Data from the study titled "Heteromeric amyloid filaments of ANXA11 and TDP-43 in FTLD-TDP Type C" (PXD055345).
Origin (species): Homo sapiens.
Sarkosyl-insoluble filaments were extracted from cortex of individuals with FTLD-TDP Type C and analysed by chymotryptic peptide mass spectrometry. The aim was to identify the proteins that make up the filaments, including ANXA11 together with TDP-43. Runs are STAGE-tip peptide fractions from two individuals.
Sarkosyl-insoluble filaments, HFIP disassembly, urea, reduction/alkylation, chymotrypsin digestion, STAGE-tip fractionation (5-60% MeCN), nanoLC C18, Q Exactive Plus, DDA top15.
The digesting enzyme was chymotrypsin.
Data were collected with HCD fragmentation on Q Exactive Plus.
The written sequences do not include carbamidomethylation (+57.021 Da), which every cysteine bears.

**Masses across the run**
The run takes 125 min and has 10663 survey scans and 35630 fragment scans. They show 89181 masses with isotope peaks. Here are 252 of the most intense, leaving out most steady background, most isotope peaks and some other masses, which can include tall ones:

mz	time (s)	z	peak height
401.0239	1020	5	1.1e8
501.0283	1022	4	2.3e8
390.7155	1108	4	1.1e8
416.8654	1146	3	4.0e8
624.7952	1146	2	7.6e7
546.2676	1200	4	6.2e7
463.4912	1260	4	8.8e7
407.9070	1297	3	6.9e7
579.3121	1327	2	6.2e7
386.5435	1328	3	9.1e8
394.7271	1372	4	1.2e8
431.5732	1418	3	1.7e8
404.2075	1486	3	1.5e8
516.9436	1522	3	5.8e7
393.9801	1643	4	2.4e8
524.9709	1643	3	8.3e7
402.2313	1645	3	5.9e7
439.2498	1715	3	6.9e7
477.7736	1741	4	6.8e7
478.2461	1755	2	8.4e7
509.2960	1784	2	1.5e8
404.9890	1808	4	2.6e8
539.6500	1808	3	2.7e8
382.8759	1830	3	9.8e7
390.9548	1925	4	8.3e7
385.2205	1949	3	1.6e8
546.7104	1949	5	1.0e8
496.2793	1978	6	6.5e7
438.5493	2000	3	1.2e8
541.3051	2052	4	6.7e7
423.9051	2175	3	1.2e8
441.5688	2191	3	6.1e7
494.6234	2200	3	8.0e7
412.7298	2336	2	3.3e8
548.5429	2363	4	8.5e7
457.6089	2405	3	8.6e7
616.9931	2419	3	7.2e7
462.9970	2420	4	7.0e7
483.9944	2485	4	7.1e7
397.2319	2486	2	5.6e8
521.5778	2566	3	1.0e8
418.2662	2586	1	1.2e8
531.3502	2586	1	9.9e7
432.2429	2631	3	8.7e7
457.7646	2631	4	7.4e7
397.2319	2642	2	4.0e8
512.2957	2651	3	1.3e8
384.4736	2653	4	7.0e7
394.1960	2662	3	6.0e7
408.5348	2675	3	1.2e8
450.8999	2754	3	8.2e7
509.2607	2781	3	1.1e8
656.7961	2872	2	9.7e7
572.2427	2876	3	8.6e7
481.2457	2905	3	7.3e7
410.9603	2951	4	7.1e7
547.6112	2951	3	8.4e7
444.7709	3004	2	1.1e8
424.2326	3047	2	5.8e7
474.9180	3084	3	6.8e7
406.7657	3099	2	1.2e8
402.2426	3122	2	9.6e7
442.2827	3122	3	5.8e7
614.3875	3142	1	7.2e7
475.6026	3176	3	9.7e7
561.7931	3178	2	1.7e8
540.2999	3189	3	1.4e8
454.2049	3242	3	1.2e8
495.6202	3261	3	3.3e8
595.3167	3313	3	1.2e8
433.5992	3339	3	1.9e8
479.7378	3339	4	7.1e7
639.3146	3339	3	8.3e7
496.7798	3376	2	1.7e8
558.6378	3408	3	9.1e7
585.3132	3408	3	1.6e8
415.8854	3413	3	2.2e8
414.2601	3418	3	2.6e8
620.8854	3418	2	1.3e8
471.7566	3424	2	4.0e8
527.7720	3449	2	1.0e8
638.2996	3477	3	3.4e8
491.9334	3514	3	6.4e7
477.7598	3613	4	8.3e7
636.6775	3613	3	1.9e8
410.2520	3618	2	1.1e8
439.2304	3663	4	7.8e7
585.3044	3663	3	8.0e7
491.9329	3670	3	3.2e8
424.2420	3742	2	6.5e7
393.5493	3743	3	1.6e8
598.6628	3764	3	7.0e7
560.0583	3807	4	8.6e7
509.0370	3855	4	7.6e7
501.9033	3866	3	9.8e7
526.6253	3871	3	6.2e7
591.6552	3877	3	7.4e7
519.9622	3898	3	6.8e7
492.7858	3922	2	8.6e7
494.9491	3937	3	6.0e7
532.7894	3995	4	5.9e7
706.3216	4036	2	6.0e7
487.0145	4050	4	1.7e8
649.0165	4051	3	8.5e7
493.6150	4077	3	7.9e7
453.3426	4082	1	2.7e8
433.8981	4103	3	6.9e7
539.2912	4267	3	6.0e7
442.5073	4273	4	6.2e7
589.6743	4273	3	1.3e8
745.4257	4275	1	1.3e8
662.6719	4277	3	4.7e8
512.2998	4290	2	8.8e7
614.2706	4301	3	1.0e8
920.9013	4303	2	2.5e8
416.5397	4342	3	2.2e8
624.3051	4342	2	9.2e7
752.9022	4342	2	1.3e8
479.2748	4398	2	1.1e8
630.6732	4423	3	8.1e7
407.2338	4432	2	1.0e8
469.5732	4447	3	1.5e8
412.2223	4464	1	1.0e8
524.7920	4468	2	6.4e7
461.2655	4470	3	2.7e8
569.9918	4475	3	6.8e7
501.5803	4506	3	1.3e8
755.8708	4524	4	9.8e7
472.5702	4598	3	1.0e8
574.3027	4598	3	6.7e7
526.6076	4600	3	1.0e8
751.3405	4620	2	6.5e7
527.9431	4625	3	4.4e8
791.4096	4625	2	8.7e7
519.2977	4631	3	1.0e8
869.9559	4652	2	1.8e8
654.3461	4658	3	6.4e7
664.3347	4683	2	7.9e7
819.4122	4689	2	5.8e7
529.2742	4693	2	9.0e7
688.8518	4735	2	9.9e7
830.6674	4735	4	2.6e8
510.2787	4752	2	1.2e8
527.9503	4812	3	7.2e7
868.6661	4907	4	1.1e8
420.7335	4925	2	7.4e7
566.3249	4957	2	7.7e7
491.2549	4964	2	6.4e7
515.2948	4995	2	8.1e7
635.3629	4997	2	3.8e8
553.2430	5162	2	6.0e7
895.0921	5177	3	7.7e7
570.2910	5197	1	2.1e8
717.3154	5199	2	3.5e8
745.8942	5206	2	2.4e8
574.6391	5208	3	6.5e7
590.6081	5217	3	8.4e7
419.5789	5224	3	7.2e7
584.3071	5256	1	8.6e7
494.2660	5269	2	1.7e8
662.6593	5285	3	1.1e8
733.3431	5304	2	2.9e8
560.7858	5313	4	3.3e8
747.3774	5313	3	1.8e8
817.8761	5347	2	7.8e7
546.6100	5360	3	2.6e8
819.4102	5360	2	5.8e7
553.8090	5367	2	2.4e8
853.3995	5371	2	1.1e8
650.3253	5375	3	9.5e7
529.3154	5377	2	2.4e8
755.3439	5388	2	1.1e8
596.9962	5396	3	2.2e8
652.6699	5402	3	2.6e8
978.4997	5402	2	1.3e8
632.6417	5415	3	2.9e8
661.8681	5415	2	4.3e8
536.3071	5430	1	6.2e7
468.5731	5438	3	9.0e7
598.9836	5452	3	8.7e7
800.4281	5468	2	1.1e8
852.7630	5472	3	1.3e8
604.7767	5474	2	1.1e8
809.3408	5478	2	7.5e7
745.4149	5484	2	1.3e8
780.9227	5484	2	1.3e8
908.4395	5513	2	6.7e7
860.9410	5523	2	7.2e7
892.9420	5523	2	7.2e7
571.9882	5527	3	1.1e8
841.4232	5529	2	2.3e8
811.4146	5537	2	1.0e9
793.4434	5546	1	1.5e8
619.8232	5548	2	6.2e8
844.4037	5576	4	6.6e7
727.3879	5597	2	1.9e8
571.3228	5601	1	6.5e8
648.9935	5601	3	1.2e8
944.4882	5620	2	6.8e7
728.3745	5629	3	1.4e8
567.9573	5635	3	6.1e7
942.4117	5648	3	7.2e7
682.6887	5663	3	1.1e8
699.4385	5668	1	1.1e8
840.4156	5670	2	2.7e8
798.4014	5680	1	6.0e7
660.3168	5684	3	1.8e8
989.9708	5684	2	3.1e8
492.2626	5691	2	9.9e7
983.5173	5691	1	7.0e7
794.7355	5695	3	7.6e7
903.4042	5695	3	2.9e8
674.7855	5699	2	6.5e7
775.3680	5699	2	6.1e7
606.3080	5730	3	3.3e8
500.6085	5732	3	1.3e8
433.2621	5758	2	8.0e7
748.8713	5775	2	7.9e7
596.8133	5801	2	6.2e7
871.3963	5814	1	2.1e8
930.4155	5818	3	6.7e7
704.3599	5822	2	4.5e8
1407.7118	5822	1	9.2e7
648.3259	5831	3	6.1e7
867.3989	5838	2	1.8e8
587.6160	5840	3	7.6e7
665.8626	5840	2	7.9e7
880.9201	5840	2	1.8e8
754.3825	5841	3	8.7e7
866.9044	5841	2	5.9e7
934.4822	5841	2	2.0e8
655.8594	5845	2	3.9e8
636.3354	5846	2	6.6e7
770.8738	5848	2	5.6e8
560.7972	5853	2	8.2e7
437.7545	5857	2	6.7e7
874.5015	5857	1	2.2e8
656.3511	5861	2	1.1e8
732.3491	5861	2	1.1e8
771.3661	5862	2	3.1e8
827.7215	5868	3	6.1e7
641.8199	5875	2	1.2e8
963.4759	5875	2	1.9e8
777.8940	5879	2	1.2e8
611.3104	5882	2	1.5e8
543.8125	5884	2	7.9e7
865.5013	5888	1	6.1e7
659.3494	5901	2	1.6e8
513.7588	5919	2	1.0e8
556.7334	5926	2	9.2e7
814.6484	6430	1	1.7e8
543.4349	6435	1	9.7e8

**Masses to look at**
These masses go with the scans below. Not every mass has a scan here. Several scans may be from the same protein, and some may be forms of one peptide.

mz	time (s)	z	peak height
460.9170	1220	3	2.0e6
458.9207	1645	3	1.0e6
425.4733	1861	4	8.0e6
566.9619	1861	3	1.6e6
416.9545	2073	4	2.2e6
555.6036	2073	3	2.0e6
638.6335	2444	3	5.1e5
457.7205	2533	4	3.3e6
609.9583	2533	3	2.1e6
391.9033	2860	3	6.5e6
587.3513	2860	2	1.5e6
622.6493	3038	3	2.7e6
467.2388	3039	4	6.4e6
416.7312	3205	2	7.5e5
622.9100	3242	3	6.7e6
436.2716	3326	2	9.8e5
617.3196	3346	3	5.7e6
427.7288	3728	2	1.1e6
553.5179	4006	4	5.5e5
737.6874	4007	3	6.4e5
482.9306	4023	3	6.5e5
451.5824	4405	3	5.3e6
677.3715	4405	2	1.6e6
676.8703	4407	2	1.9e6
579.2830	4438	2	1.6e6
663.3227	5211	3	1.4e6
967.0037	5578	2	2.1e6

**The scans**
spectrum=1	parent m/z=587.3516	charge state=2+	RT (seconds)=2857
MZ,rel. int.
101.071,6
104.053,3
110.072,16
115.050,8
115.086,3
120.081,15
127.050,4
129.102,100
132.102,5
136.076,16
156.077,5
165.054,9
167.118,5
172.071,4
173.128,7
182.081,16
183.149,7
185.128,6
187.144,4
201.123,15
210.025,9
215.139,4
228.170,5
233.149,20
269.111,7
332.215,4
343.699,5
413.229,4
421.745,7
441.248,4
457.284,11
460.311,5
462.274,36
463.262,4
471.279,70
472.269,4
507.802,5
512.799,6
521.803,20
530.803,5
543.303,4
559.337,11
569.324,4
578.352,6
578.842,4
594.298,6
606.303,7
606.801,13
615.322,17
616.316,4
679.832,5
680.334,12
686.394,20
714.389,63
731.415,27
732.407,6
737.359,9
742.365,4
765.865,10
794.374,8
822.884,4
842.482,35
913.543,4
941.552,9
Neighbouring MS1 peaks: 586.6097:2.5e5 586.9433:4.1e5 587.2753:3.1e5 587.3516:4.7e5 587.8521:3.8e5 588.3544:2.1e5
Marked peaks:
127.05  b2-H2O
132.10  y1
173.13  internal VT-CO
201.12  internal VT
215.14  y2-H2O
228.17  internal VK
233.15  y2
332.22  y3
413.23  b8-NH3^2
421.75  b8^2
460.31  y4
462.27  b9-H2O^2
471.28  b9^2
512.80  b10-H2O^2
521.80  b10^2
578.84  prec-NH3^2
615.32  b6
686.39  a7
714.39  b7
842.48  b8
941.55  b9
Leading candidate: GSRVTNVKVTL
Reliability: confident, 99%
From: Heat shock protein 75 kDa, mitochondrial (TRAP1, Q12931)

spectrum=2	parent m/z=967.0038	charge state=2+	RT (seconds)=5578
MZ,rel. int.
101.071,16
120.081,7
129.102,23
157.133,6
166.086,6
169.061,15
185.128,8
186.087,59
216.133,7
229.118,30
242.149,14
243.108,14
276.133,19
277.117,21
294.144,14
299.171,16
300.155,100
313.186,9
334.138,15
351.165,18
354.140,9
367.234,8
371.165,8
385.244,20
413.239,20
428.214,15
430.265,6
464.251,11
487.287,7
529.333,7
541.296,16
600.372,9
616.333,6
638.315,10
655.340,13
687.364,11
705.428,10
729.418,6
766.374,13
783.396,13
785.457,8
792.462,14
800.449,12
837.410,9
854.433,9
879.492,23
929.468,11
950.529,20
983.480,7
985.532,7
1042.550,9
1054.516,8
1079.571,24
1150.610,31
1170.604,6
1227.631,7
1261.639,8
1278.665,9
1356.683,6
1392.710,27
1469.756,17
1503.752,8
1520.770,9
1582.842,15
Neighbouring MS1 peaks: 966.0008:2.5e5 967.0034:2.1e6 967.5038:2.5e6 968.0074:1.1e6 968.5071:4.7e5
Marked peaks:
101.07  imm(Q)
120.08  imm(F)
157.13  internal AL-CO
166.09  y1
185.13  internal AL
186.09  internal GQ
216.13  internal SK
229.12  b2
242.15  internal LQ
243.11  internal QN
276.13  y2-H2O
277.12  y2-NH3
294.14  y2
299.17  internal IGQ
300.16  b3
313.19  internal ALQ
334.14  y3-NH3
351.17  y3
371.17  internal QNQ
385.24  a4
413.24  b4
428.21  internal DALQ
464.25  y4
541.30  b5
638.32  b6-NH3
655.34  b6
705.43  y6
766.37  b7-NH3
783.40  b7
792.46  y7
837.41  b8-NH3
854.43  b8
879.49  y8
950.53  y9
983.48  b9
1054.52  b10
1079.57  y10
1150.61  y11
1261.64  y12-NH3
1278.67  y12
1356.68  b13
1392.71  y13
1469.76  b14
1503.75  y14-NH3
1520.77  y14
1582.84  b15
Leading candidate: LDALQNQAEASSKIIGQF
Reliability: confident, 99%
From: Heat shock protein 75 kDa, mitochondrial (TRAP1, Q12931)

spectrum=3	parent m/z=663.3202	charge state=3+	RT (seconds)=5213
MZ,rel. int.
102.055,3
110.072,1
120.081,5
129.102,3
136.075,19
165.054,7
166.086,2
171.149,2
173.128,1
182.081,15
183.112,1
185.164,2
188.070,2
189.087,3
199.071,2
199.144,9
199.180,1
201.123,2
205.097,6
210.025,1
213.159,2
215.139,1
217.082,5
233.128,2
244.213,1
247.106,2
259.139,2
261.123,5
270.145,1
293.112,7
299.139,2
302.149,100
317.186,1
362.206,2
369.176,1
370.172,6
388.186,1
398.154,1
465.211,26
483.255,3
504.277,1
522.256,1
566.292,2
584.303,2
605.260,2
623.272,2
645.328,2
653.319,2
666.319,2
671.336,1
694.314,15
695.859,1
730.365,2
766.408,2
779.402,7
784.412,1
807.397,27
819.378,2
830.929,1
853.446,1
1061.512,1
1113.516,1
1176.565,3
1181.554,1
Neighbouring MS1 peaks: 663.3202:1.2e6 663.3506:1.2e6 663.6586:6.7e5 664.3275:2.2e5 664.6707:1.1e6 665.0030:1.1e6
Marked peaks:
102.06  imm(E)
136.08  imm(Y)
182.08  y1
293.11  y2-H2O
370.17  internal PSGQ
398.15  y3
483.26  internal PSGQL
584.30  internal PSGQLT
605.26  b5-H2O
623.27  b5
645.33  b12^2
666.32  a6
694.31  b6
695.86  b13^2
730.37  b14-H2O^2
779.40  a7
807.40  b7
1176.57  b11
1181.55  y11
Leading candidate: RYESSALPSGQLTSLSEY
Reliability: probable, 90%
From: Heat shock protein 75 kDa, mitochondrial (TRAP1, Q12931)

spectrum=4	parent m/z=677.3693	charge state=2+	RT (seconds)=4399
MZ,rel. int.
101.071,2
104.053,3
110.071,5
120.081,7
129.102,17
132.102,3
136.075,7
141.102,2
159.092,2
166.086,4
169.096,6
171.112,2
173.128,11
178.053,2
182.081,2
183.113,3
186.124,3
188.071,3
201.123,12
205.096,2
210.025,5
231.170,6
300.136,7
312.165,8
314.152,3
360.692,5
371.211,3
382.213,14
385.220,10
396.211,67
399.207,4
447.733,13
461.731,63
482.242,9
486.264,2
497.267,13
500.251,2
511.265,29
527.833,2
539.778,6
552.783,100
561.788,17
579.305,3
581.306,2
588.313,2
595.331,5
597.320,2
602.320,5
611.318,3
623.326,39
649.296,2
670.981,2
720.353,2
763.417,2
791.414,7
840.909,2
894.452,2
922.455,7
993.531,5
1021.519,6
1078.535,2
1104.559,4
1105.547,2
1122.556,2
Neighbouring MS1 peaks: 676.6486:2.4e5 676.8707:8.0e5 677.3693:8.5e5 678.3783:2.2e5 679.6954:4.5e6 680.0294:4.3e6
Marked peaks:
104.05  imm(M)
110.07  imm(H)
132.10  y1
141.10  internal PA-CO
169.10  internal PA
173.13  internal VT-CO
183.11  internal VT-H2O
201.12  internal VT
231.17  y2
300.14  internal PAM
360.69  b6^2
385.22  b3
396.21  b7^2
399.21  internal PAMV
461.73  b8^2
486.26  b4
500.25  internal PAMVT
511.27  b9^2
552.78  b10-H2O^2
561.79  b10^2
595.33  a5
602.32  b11-H2O^2
611.32  b11^2
623.33  b5
763.42  a7
791.41  b7
922.46  b8
993.53  a9
1021.52  b9
1104.56  b10-H2O
1105.55  b10-NH3
Leading candidate: RLDTHPAMVTVL selected as M+1
Reliability: confident, 99%
From: Heat shock protein 75 kDa, mitochondrial (TRAP1, Q12931)

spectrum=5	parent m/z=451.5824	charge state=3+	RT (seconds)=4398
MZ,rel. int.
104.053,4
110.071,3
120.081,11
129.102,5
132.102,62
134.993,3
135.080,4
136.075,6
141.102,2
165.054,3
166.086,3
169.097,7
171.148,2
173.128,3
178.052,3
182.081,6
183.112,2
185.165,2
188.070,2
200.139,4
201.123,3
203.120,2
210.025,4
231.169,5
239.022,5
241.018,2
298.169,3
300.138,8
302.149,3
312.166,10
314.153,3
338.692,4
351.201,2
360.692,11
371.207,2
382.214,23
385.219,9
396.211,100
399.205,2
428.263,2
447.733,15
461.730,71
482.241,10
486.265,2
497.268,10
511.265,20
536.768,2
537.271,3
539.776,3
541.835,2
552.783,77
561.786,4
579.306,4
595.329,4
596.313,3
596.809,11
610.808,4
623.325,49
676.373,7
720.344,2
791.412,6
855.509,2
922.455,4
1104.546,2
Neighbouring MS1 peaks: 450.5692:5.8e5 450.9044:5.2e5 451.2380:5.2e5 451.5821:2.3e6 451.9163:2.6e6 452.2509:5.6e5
Marked peaks:
104.05  imm(M)
110.07  imm(H)
132.10  y1
141.10  internal PA-CO
169.10  internal PA
173.13  internal VT-CO
183.11  internal VT-H2O
201.12  internal VT
231.17  y2
300.14  internal PAM
312.17  b5^2
360.69  b6^2
385.22  b3
396.21  b7^2
399.21  internal PAMV
461.73  b8^2
486.27  b4
511.27  b9^2
552.78  b10-H2O^2
561.79  b10^2
595.33  a5
623.33  b5
791.41  b7
922.46  b8
Leading candidate: RLDTHPAMVTVL
Reliability: confident, 99%
From: Heat shock protein 75 kDa, mitochondrial (TRAP1, Q12931)

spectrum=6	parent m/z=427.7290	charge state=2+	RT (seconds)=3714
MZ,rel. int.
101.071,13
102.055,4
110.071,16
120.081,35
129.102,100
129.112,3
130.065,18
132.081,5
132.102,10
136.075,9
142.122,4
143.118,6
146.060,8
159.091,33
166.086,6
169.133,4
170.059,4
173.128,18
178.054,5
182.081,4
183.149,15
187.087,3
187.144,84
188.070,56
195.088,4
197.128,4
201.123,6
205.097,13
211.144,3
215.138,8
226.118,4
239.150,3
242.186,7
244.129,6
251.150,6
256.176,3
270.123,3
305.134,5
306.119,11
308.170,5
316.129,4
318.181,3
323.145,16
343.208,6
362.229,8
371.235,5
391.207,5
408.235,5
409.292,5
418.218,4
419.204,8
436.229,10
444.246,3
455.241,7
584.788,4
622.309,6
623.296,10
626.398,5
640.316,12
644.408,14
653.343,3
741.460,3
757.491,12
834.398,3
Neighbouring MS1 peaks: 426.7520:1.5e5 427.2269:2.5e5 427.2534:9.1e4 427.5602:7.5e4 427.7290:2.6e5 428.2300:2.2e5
Marked peaks:
101.07  imm(Q)
110.07  imm(H)
159.09  imm(W)
187.09  y1-H2O
187.14  a2
197.13  b2-H2O
205.10  y1
215.14  b2
308.17  internal GHL
318.18  y2
323.15  internal QGH
436.23  internal IQGH
455.24  y3
623.30  y5-NH3
640.32  y5
Leading candidate: TIQGHLW
Reliability: confident, 98%
From: Calmodulin-regulated spectrin-associated protein 3 (CAMSAP3, Q9P1Y5)

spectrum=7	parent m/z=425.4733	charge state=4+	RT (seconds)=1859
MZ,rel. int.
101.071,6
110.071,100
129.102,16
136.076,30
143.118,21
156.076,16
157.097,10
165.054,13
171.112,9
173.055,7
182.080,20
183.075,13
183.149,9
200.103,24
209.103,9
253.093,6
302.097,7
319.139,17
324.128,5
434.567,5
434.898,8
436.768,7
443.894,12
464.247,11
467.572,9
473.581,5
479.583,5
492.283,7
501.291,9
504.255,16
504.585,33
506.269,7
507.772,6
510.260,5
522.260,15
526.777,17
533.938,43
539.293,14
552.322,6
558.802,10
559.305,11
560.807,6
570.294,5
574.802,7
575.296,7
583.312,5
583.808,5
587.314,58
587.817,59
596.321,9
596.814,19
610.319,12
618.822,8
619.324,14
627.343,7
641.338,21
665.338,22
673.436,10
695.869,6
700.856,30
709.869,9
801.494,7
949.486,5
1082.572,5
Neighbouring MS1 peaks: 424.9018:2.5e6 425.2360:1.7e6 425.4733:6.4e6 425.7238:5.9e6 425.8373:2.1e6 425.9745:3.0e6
Marked peaks:
101.07  imm(Q)
110.07  imm(H)
136.08  imm(Y)
143.12  a2
171.11  b2
182.08  y1
200.10  internal AQ
209.10  internal AH
253.09  internal HD
319.14  y2
324.13  internal AHD
443.89  y10^3
467.57  y11^3
510.26  y12^3
533.94  y13^3
539.29  y8^2
574.80  b10-H2O^2
575.30  b10-NH3^2
583.81  b10^2
665.34  y10^2
700.86  y11^2
949.49  y7
Leading candidate: VAQAHDKPRYTLHY
Reliability: confident, 99%
From: Heat shock protein 75 kDa, mitochondrial (TRAP1, Q12931)

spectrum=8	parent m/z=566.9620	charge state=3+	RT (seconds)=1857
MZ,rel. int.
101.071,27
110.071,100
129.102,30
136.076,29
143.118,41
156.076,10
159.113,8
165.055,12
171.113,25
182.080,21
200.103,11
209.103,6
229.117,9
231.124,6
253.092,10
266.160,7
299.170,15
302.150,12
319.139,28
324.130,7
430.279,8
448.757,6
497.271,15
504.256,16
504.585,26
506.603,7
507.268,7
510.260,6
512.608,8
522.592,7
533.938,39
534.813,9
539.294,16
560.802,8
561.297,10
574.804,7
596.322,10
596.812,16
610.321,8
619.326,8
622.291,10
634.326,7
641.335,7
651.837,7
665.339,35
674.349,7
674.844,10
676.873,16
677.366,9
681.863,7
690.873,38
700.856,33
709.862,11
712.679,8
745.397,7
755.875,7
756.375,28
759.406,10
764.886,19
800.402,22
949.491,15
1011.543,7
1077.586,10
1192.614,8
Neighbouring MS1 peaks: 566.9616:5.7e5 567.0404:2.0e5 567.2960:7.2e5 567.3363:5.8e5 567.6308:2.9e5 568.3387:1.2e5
Same neutral mass as scan 7, at another charge and at about the same time. Shared peaks include that scan's y1, y2, y7, y8^2, y10^2, y11^2, y12^3 and y13^3.
Marked peaks:
101.07  imm(Q)
110.07  imm(H)
136.08  imm(Y)
143.12  a2
171.11  b2
182.08  y1
200.10  internal AQ
209.10  internal AH
253.09  internal HD
299.17  b3
319.14  y2
324.13  internal AHD
507.27  b5
510.26  y12^3
533.94  y13^3
539.29  y8^2
561.30  prec-NH3^3
574.80  b10-H2O^2
596.81  y9^2
622.29  b6
634.33  b11^2
665.34  y10^2
681.86  b12-H2O^2
690.87  b12^2
700.86  y11^2
755.88  y12-H2O^2
756.38  y12-NH3^2
759.41  b13^2
764.89  y12^2
800.40  y13^2
949.49  y7
1077.59  y8
1192.61  y9
Leading candidate: VAQAHDKPRYTLHY
Reliability: confident, 99%
From: Heat shock protein 75 kDa, mitochondrial (TRAP1, Q12931)

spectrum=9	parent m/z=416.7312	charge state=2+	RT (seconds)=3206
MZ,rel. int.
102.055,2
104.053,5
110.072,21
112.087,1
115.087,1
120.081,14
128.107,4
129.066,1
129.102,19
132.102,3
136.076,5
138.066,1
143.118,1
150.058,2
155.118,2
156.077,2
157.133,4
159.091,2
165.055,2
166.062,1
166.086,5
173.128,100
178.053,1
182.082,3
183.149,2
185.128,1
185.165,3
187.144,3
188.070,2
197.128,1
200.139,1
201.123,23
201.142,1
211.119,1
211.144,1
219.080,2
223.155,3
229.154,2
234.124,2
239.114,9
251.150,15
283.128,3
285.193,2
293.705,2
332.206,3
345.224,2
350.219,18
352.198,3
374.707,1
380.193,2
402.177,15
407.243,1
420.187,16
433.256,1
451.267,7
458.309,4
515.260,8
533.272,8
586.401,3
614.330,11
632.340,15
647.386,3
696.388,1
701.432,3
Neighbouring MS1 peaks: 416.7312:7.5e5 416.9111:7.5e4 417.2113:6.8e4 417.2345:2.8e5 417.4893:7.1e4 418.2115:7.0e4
Marked peaks:
110.07  imm(H)
136.08  imm(Y)
173.13  a2
182.08  y1
201.12  b2
211.12  internal HT-CO
223.16  internal LH-CO
239.11  internal HT
251.15  internal LH
283.13  y2
350.22  internal VLH
352.20  internal LHT
402.18  y3-H2O
420.19  y3
451.27  internal VLHT
515.26  y4-H2O
533.27  y4
614.33  y5-H2O
632.34  y5
Leading candidate: SLVLHTY
Reliability: probable, 90%
From: 1-acyl-sn-glycerol-3-phosphate acyltransferase epsilon (AGPAT5, Q9NUQ2)

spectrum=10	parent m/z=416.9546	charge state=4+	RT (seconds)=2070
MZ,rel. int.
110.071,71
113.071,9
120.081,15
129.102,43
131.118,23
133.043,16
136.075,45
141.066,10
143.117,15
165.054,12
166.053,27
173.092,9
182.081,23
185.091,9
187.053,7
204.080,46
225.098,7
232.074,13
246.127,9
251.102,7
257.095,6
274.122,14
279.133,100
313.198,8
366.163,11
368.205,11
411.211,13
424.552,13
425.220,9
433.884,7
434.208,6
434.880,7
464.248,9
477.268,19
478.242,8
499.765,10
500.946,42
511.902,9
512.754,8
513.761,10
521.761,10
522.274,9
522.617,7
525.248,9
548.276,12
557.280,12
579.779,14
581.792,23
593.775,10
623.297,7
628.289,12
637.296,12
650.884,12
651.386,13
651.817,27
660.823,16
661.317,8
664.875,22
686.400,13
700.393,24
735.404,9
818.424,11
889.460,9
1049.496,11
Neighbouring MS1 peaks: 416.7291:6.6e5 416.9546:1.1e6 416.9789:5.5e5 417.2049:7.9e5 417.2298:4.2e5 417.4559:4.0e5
Marked peaks:
110.07  imm(H)
133.04  imm(C(cam))
136.08  imm(Y)
182.08  y1
246.13  a2
274.12  b2
279.13  y2
366.16  y3
368.21  internal PNR
433.88  b11^3
581.79  b10^2
651.82  y11-H2O^2
660.82  y11^2
Leading candidate: LCAPNRHLAEHSPY
Reliability: probable, 90%
From: Heat shock protein 75 kDa, mitochondrial (TRAP1, Q12931)

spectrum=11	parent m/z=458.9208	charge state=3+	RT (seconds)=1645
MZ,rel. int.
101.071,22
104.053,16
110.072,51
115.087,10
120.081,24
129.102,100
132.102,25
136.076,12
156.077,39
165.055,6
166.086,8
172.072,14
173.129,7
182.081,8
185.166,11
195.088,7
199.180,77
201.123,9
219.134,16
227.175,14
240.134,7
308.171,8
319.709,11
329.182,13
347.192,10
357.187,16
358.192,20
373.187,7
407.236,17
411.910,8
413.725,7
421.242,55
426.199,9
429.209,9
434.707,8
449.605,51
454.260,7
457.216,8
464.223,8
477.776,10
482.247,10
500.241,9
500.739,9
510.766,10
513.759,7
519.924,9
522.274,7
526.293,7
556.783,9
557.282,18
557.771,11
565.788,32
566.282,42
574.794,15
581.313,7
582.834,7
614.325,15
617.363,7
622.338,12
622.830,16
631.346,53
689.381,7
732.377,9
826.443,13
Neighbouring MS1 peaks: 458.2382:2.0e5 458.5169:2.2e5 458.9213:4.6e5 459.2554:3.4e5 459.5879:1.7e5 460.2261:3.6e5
Marked peaks:
101.07  imm(Q)
110.07  imm(H)
132.10  y1
199.18  a2
201.12  y2-H2O
219.13  y2
227.18  b2
329.18  y3-H2O
347.19  y3
413.73  y7^2
510.77  y9^2
565.79  y10-H2O^2
566.28  y10-NH3^2
574.79  y10^2
622.34  b11^2
622.83  y11-NH3^2
689.38  y6
826.44  y7
Leading candidate: LLQGHHDKVQSL
Reliability: confident, 99%
From: WD repeat and FYVE domain-containing protein 1 (WDFY1, Q8IWB7)

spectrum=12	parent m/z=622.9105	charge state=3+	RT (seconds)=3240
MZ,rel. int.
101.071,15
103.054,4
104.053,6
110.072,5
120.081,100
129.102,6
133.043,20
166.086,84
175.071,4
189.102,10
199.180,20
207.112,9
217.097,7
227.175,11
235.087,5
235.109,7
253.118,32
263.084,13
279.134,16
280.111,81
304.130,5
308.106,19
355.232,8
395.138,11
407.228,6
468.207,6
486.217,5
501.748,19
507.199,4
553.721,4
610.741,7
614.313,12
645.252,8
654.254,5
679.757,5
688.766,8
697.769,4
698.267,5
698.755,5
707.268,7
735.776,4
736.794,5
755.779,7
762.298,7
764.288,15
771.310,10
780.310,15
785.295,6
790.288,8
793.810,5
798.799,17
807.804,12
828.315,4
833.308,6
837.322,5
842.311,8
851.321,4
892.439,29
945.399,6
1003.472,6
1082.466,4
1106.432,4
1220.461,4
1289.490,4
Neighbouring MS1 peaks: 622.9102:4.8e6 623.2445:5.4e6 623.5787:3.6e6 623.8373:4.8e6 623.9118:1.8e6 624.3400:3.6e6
Marked peaks:
104.05  imm(M)
110.07  imm(H)
120.08  imm(F)
133.04  a1
166.09  y1
175.07  internal SS
235.11  y2-H2O
253.12  y2
280.11  a2
308.11  b2
395.14  b3
698.27  b12-H2O^2
698.76  b12-NH3^2
707.27  b12^2
735.78  b13^2
736.79  y14^2
755.78  b14-NH3^2
764.29  b14^2
780.31  y15^2
798.80  b15-H2O^2
807.80  b15^2
842.31  b16-H2O^2
851.32  b16^2
945.40  y9
1082.47  y10
Leading candidate: CFSGMSDHRYGDGGSSF
Reliability: confident, 99%
From: Heterogeneous nuclear ribonucleoprotein H2 (HNRNPH2, P55795)

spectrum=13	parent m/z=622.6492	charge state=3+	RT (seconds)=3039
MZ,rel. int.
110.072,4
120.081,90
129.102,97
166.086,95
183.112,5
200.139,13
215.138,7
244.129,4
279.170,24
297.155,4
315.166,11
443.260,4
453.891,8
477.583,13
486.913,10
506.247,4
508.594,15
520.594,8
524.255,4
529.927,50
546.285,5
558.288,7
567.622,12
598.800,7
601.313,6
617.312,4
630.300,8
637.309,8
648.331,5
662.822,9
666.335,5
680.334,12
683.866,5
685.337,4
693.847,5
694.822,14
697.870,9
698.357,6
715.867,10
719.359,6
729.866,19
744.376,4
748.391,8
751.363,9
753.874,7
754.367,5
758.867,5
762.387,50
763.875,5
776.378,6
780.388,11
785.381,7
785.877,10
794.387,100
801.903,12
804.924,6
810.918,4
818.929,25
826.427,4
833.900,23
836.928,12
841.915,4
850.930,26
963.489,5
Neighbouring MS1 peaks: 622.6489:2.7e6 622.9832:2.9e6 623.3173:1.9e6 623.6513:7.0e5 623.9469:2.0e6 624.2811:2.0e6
Marked peaks:
110.07  imm(H)
120.08  imm(F)
166.09  y1
183.11  b2-NH3
200.14  b2
244.13  internal KD
279.17  y2
297.16  b3-H2O
315.17  b3
443.26  b4
546.29  y8^2
598.80  b10^2
601.31  prec-CH4SO^3
680.33  b11^2
729.87  b12^2
785.38  b13-H2O^2
785.88  b13-NH3^2
794.39  b13^2
801.90  y13-CH4SO^2
833.90  y13^2
841.92  b14-H2O^2
850.93  b14^2
Leading candidate: AKDKANM[+15.9949]QHRYVELF
Reliability: confident, 99%
From: Heterogeneous nuclear ribonucleoprotein H2 (HNRNPH2, P55795)

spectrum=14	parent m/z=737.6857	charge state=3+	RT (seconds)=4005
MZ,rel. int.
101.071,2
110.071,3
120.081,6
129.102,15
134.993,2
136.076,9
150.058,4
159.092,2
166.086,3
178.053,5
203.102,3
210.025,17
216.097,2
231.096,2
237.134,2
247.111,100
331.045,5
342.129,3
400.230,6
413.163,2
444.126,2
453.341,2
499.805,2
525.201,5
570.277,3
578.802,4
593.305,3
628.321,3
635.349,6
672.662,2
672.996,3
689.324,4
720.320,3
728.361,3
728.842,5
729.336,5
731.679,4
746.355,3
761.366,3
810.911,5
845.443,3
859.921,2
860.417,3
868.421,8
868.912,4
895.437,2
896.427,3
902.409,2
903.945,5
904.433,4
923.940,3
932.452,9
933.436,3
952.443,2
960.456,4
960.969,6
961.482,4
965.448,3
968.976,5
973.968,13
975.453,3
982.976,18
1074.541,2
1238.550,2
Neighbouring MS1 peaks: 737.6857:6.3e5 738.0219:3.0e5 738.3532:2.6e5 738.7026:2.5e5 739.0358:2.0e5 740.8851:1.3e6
Marked peaks:
101.07  imm(Q)
136.08  imm(Y)
150.06  y1
216.10  a2
247.11  y2
731.68  prec-H2O^3
761.37  b12^2
810.91  b13^2
868.42  b14^2
895.44  b15-NH3^2
902.41  b7
903.95  b15^2
923.94  b16-NH3^2
932.45  b16^2
973.97  b17-H2O^2
982.98  b17^2
Leading candidate: NEKEMRNKLQSYVDAGTPM
Reliability: probable, 90%
From: 1-acyl-sn-glycerol-3-phosphate acyltransferase epsilon (AGPAT5, Q9NUQ2)

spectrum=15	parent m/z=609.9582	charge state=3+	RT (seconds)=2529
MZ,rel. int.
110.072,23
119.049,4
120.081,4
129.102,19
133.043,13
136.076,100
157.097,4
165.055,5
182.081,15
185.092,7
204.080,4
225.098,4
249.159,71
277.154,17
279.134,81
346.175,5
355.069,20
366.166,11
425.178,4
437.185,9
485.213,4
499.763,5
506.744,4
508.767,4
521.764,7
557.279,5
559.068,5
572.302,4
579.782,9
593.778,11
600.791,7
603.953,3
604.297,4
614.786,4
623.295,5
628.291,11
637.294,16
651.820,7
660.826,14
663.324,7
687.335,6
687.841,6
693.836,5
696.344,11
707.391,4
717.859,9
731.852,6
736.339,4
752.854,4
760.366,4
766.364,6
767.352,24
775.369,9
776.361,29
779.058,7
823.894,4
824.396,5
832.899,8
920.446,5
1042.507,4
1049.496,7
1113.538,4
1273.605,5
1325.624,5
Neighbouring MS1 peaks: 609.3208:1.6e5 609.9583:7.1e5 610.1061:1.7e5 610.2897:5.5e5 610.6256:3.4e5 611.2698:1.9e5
Relative to scan 10, this peptide measures about 163.06 Da heavier. Shared peaks include scan 10's y1, y2, y3 and y11^2. Shifted by that mass, divided by the ion's charge: scan 10's b2 to 437.19 (b3 here), b10^2 to 663.32 (b11^2 here).
Marked peaks:
110.07  imm(H)
133.04  imm(C(cam))
136.08  imm(Y)
157.10  internal SP-CO
182.08  y1
185.09  internal SP
225.10  internal HS
249.16  a2
277.15  b2
279.13  y2
366.17  y3
425.18  internal AEHS
437.19  b3
485.21  y4-H2O
506.74  b8^2
603.95  prec-H2O^3
651.82  y11-H2O^2
660.83  y11^2
663.32  b11^2
687.34  y12-H2O^2
687.84  y12-H2O^2 isotope
696.34  y12^2
731.85  b12^2
766.36  b13-H2O^2
767.35  y13-H2O^2
775.37  b13^2
776.36  y13^2
823.89  b14^2
824.40  y14-NH3^2
832.90  y14^2
1325.62  b11
Leading candidate: YLCAPNRHLAEHSPY
Reliability: confident, 99%
From: Heat shock protein 75 kDa, mitochondrial (TRAP1, Q12931)

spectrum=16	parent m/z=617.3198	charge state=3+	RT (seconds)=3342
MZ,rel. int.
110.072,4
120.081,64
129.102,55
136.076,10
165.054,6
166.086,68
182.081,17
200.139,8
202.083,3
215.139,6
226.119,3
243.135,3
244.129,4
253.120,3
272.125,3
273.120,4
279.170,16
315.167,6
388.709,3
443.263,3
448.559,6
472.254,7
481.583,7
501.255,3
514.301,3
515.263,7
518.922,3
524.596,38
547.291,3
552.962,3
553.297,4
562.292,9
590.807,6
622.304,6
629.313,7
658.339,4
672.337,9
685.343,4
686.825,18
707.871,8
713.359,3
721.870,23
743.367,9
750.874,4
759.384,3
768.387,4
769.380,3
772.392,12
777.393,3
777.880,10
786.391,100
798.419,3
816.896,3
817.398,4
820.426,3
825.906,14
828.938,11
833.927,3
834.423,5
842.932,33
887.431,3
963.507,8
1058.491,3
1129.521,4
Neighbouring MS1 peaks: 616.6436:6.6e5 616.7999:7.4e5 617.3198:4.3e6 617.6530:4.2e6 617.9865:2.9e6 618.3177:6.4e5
Against scan 13, this peptide measures about 15.99 Da lighter. The peaks in common include scan 13's b2, b3, b4, y1 and y2. Moved by the same mass, divided by the ion's charge: that scan's b10^2 to 590.81, b11^2 to 672.34, b12^2 to 721.87, b13^2 to 786.39, b14^2 to 842.93.
Marked peaks:
110.07  imm(H)
120.08  imm(F)
136.08  imm(Y)
166.09  y1
200.14  b2
215.14  internal EL-CO
243.14  internal EL
244.13  internal KD
279.17  y2
315.17  b3
443.26  b4
514.30  b5
590.81  b10^2
672.34  b11^2
713.36  b12-NH3^2
721.87  b12^2
759.38  b7
768.39  y12^2
777.39  b13-H2O^2
777.88  b13-NH3^2
786.39  b13^2
816.90  y13-H2O^2
817.40  y13-NH3^2
825.91  y13^2
833.93  b14-H2O^2
834.42  b14-NH3^2
842.93  b14^2
963.51  y7
Leading candidate: AKDKANMQHRYVELF
Reliability: confident, 99%
From: Heterogeneous nuclear ribonucleoprotein H2 (HNRNPH2, P55795)

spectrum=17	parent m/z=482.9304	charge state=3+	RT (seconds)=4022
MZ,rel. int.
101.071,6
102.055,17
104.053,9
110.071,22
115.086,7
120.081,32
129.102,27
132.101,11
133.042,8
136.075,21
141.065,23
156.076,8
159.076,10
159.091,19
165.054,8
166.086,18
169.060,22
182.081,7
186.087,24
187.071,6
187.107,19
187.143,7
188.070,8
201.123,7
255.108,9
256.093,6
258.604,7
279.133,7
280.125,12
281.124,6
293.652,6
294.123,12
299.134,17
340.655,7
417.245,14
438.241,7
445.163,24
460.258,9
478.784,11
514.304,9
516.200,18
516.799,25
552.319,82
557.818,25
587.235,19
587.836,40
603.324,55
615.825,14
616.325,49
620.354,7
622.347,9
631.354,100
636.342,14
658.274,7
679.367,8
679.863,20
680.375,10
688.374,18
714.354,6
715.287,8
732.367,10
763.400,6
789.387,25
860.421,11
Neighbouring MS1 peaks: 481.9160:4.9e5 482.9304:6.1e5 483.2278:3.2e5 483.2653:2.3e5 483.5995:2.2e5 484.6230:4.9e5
Marked peaks:
101.07  imm(Q)
102.06  imm(E)
120.08  imm(F)
166.09  y1
169.06  b2-NH3
186.09  b2
255.11  b3-H2O
256.09  b3-NH3
460.26  y7^2
516.80  y8^2
552.32  y9^2
587.84  y10^2
622.35  y11-H2O^2
631.35  y11^2
679.37  y12-H2O^2
679.86  y12-NH3^2
688.37  y12^2
Leading candidate: ANSAAIRAEIQRF
Reliability: confident, 99%
From: Arf-GAP with GTPase, ANK repeat and PH domain-containing protein 1 (AGAP1, Q9UPQ3)

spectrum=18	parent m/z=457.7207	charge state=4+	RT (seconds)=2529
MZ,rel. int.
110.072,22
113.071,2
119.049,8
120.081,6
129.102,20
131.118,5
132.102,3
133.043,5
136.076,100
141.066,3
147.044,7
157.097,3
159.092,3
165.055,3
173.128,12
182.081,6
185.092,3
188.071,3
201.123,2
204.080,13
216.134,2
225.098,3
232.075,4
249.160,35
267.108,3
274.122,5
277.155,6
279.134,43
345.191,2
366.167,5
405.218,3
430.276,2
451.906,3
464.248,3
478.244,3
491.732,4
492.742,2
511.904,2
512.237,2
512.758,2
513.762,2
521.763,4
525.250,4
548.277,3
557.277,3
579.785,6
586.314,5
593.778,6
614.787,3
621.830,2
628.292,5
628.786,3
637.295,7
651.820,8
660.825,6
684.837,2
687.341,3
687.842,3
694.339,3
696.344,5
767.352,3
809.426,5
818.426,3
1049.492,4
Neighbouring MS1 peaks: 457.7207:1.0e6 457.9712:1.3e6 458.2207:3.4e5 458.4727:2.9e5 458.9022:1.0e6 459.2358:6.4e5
The same neutral mass as scan 15, in a different charge state and at about the same time. Recurring here: that scan's b2, y1, y2, y3, y11^2 and y12^2.
Marked peaks:
110.07  imm(H)
133.04  imm(C(cam))
136.08  imm(Y)
157.10  internal SP-CO
182.08  y1
185.09  internal SP
204.08  internal CA-CO
225.10  internal HS
232.08  internal CA
249.16  a2
267.11  internal EH
274.12  internal LC
277.16  b2
279.13  y2
366.17  y3
651.82  y11-H2O^2
660.83  y11^2
687.34  y12-H2O^2
687.84  y12-H2O^2 isotope
696.34  y12^2
767.35  y13-H2O^2
Leading candidate: YLCAPNRHLAEHSPY
Reliability: probable, 90%
From: Heat shock protein 75 kDa, mitochondrial (TRAP1, Q12931)

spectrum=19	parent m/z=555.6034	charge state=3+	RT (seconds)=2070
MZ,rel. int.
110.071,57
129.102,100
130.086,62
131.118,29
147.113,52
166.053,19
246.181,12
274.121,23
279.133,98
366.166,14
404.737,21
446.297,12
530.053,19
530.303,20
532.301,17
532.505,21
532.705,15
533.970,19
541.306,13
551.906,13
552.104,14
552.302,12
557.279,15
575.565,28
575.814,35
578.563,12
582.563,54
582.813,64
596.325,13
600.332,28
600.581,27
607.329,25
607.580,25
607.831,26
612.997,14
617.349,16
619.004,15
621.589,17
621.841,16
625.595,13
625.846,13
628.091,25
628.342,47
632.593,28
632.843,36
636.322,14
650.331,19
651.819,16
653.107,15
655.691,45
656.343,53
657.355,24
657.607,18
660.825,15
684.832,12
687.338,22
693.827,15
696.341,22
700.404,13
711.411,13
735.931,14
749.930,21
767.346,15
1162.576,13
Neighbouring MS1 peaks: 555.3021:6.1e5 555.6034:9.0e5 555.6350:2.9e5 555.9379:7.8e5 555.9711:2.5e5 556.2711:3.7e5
The same neutral mass as scan 10, at another charge and at about the same time. Shared peaks include that scan's b2, y2, y3 and y11^2.
Marked peaks:
110.07  imm(H)
274.12  b2
279.13  y2
366.17  y3
651.82  y11-H2O^2
660.83  y11^2
684.83  b12-H2O^2
687.34  y12-H2O^2
696.34  y12^2
767.35  y13-H2O^2
1162.58  b10
Leading candidate: LCAPNRHLAEHSPY
Reliability: probable, 90%
From: Heat shock protein 75 kDa, mitochondrial (TRAP1, Q12931)

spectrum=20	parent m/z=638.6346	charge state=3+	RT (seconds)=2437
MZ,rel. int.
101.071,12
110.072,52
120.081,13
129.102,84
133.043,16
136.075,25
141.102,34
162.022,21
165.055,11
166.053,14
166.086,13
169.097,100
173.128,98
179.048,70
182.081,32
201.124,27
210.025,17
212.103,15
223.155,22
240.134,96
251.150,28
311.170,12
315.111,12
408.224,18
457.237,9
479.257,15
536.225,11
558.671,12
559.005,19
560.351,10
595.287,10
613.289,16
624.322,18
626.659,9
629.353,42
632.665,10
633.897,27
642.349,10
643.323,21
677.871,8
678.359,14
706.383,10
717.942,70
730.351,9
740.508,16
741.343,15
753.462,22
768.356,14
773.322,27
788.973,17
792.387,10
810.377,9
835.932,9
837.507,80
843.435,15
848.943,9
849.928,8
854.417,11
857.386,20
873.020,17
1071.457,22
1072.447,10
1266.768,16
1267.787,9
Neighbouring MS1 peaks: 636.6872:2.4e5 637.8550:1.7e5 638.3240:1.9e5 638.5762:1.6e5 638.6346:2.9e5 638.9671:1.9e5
Marked peaks:
110.07  imm(H)
133.04  imm(C(cam))
173.13  a2
179.05  y1
201.12  b2
240.13  b3-H2O
315.11  internal GPC
536.23  y10^2
643.32  b6
730.35  b7
773.32  y7
810.38  b16-NH3^2
843.44  b8
857.39  y16^2
1071.46  y10
Leading candidate: SIGPCKSLPNSPSHSSVC
Reliability: probable, 90%
From: Arf-GAP with GTPase, ANK repeat and PH domain-containing protein 1 (AGAP1, Q9UPQ3)

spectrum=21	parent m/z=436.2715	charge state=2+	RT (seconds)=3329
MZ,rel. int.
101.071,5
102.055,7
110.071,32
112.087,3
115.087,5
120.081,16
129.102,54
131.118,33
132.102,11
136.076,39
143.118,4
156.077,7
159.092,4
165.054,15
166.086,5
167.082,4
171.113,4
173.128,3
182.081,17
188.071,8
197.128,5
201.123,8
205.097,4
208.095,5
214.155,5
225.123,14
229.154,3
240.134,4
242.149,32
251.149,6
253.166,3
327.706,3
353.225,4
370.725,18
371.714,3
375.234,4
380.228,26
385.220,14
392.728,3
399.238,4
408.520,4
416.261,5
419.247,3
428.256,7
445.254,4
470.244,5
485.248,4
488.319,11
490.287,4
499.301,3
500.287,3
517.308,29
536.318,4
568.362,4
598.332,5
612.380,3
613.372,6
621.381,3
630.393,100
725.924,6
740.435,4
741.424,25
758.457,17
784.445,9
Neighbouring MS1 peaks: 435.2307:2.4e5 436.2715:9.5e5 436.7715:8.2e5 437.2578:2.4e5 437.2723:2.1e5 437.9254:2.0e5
Marked peaks:
101.07  imm(Q)
112.09  imm(R-NH3)
132.10  y1
214.16  a2
225.12  b2-NH3
242.15  b2
370.73  b6^2
399.24  y3-NH3
416.26  y3
499.30  y4-H2O
500.29  y4-NH3
517.31  y4
612.38  b5
613.37  y5-NH3
630.39  y5
740.44  b6
741.42  y6-NH3
758.46  y6
Leading candidate: LQLTRQL
Reliability: probable, 95%
From: WD repeat and FYVE domain-containing protein 1 (WDFY1, Q8IWB7)

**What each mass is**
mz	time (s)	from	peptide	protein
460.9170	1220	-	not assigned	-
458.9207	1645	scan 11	LLQGHHDKVQSL	WDFY1
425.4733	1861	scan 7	VAQAHDKPRYTLHY	TRAP1
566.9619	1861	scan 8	VAQAHDKPRYTLHY	TRAP1
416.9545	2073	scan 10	LCAPNRHLAEHSPY	TRAP1
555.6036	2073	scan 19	LCAPNRHLAEHSPY	TRAP1
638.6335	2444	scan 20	SIGPCKSLPNSPSHSSVC	AGAP1
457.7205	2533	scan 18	YLCAPNRHLAEHSPY	TRAP1
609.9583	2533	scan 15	YLCAPNRHLAEHSPY	TRAP1
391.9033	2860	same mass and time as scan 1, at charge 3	GSRVTNVKVTL	TRAP1
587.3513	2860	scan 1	GSRVTNVKVTL	TRAP1
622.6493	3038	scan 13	AKDKANM[+15.9949]QHRYVELF	HNRNPH2
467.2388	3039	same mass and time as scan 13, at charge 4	AKDKANM[+15.9949]QHRYVELF	HNRNPH2
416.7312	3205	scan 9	SLVLHTY	AGPAT5
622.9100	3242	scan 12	CFSGMSDHRYGDGGSSF	HNRNPH2
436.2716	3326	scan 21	LQLTRQL	WDFY1
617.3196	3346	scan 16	AKDKANMQHRYVELF	HNRNPH2
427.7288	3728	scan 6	TIQGHLW	CAMSAP3
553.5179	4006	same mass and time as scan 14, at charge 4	NEKEMRNKLQSYVDAGTPM	AGPAT5
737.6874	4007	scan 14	NEKEMRNKLQSYVDAGTPM	AGPAT5
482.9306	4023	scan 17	ANSAAIRAEIQRF	AGAP1
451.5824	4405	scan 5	RLDTHPAMVTVL	TRAP1
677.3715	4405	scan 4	RLDTHPAMVTVL selected as M+1	TRAP1
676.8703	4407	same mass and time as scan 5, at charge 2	RLDTHPAMVTVL	TRAP1
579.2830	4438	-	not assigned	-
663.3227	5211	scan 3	RYESSALPSGQLTSLSEY	TRAP1
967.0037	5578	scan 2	LDALQNQAEASSKIIGQF	TRAP1

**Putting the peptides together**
- Scans 1, 2, 3, 4, 5, 7, 8, 10, 15, 18 and 19: 7 peptides of Heat shock protein 75 kDa, mitochondrial (TRAP1, Q12931). These scans cover residues 184-201, 318-331, 469-486, 499-513 and 591-613 of its 704 residues.
- Scans 9 and 14: 2 peptides of 1-acyl-sn-glycerol-3-phosphate acyltransferase epsilon (AGPAT5, Q9NUQ2). These scans cover residues 4-10 and 148-166 of its 364 residues.
- Scans 11 and 21: 2 peptides of WD repeat and FYVE domain-containing protein 1 (WDFY1, Q8IWB7). These scans cover residues 237-248 and 251-257 of its 410 residues.
- Scans 12, 13 and 16: 2 peptides of Heterogeneous nuclear ribonucleoprotein H2 (HNRNPH2, P55795). These scans cover residues 267-283 and 346-360 of its 449 residues.
- Scans 17 and 20: 2 peptides of Arf-GAP with GTPase, ANK repeat and PH domain-containing protein 1 (AGAP1, Q9UPQ3). These scans cover residues 8-20 and 239-256 of its 857 residues.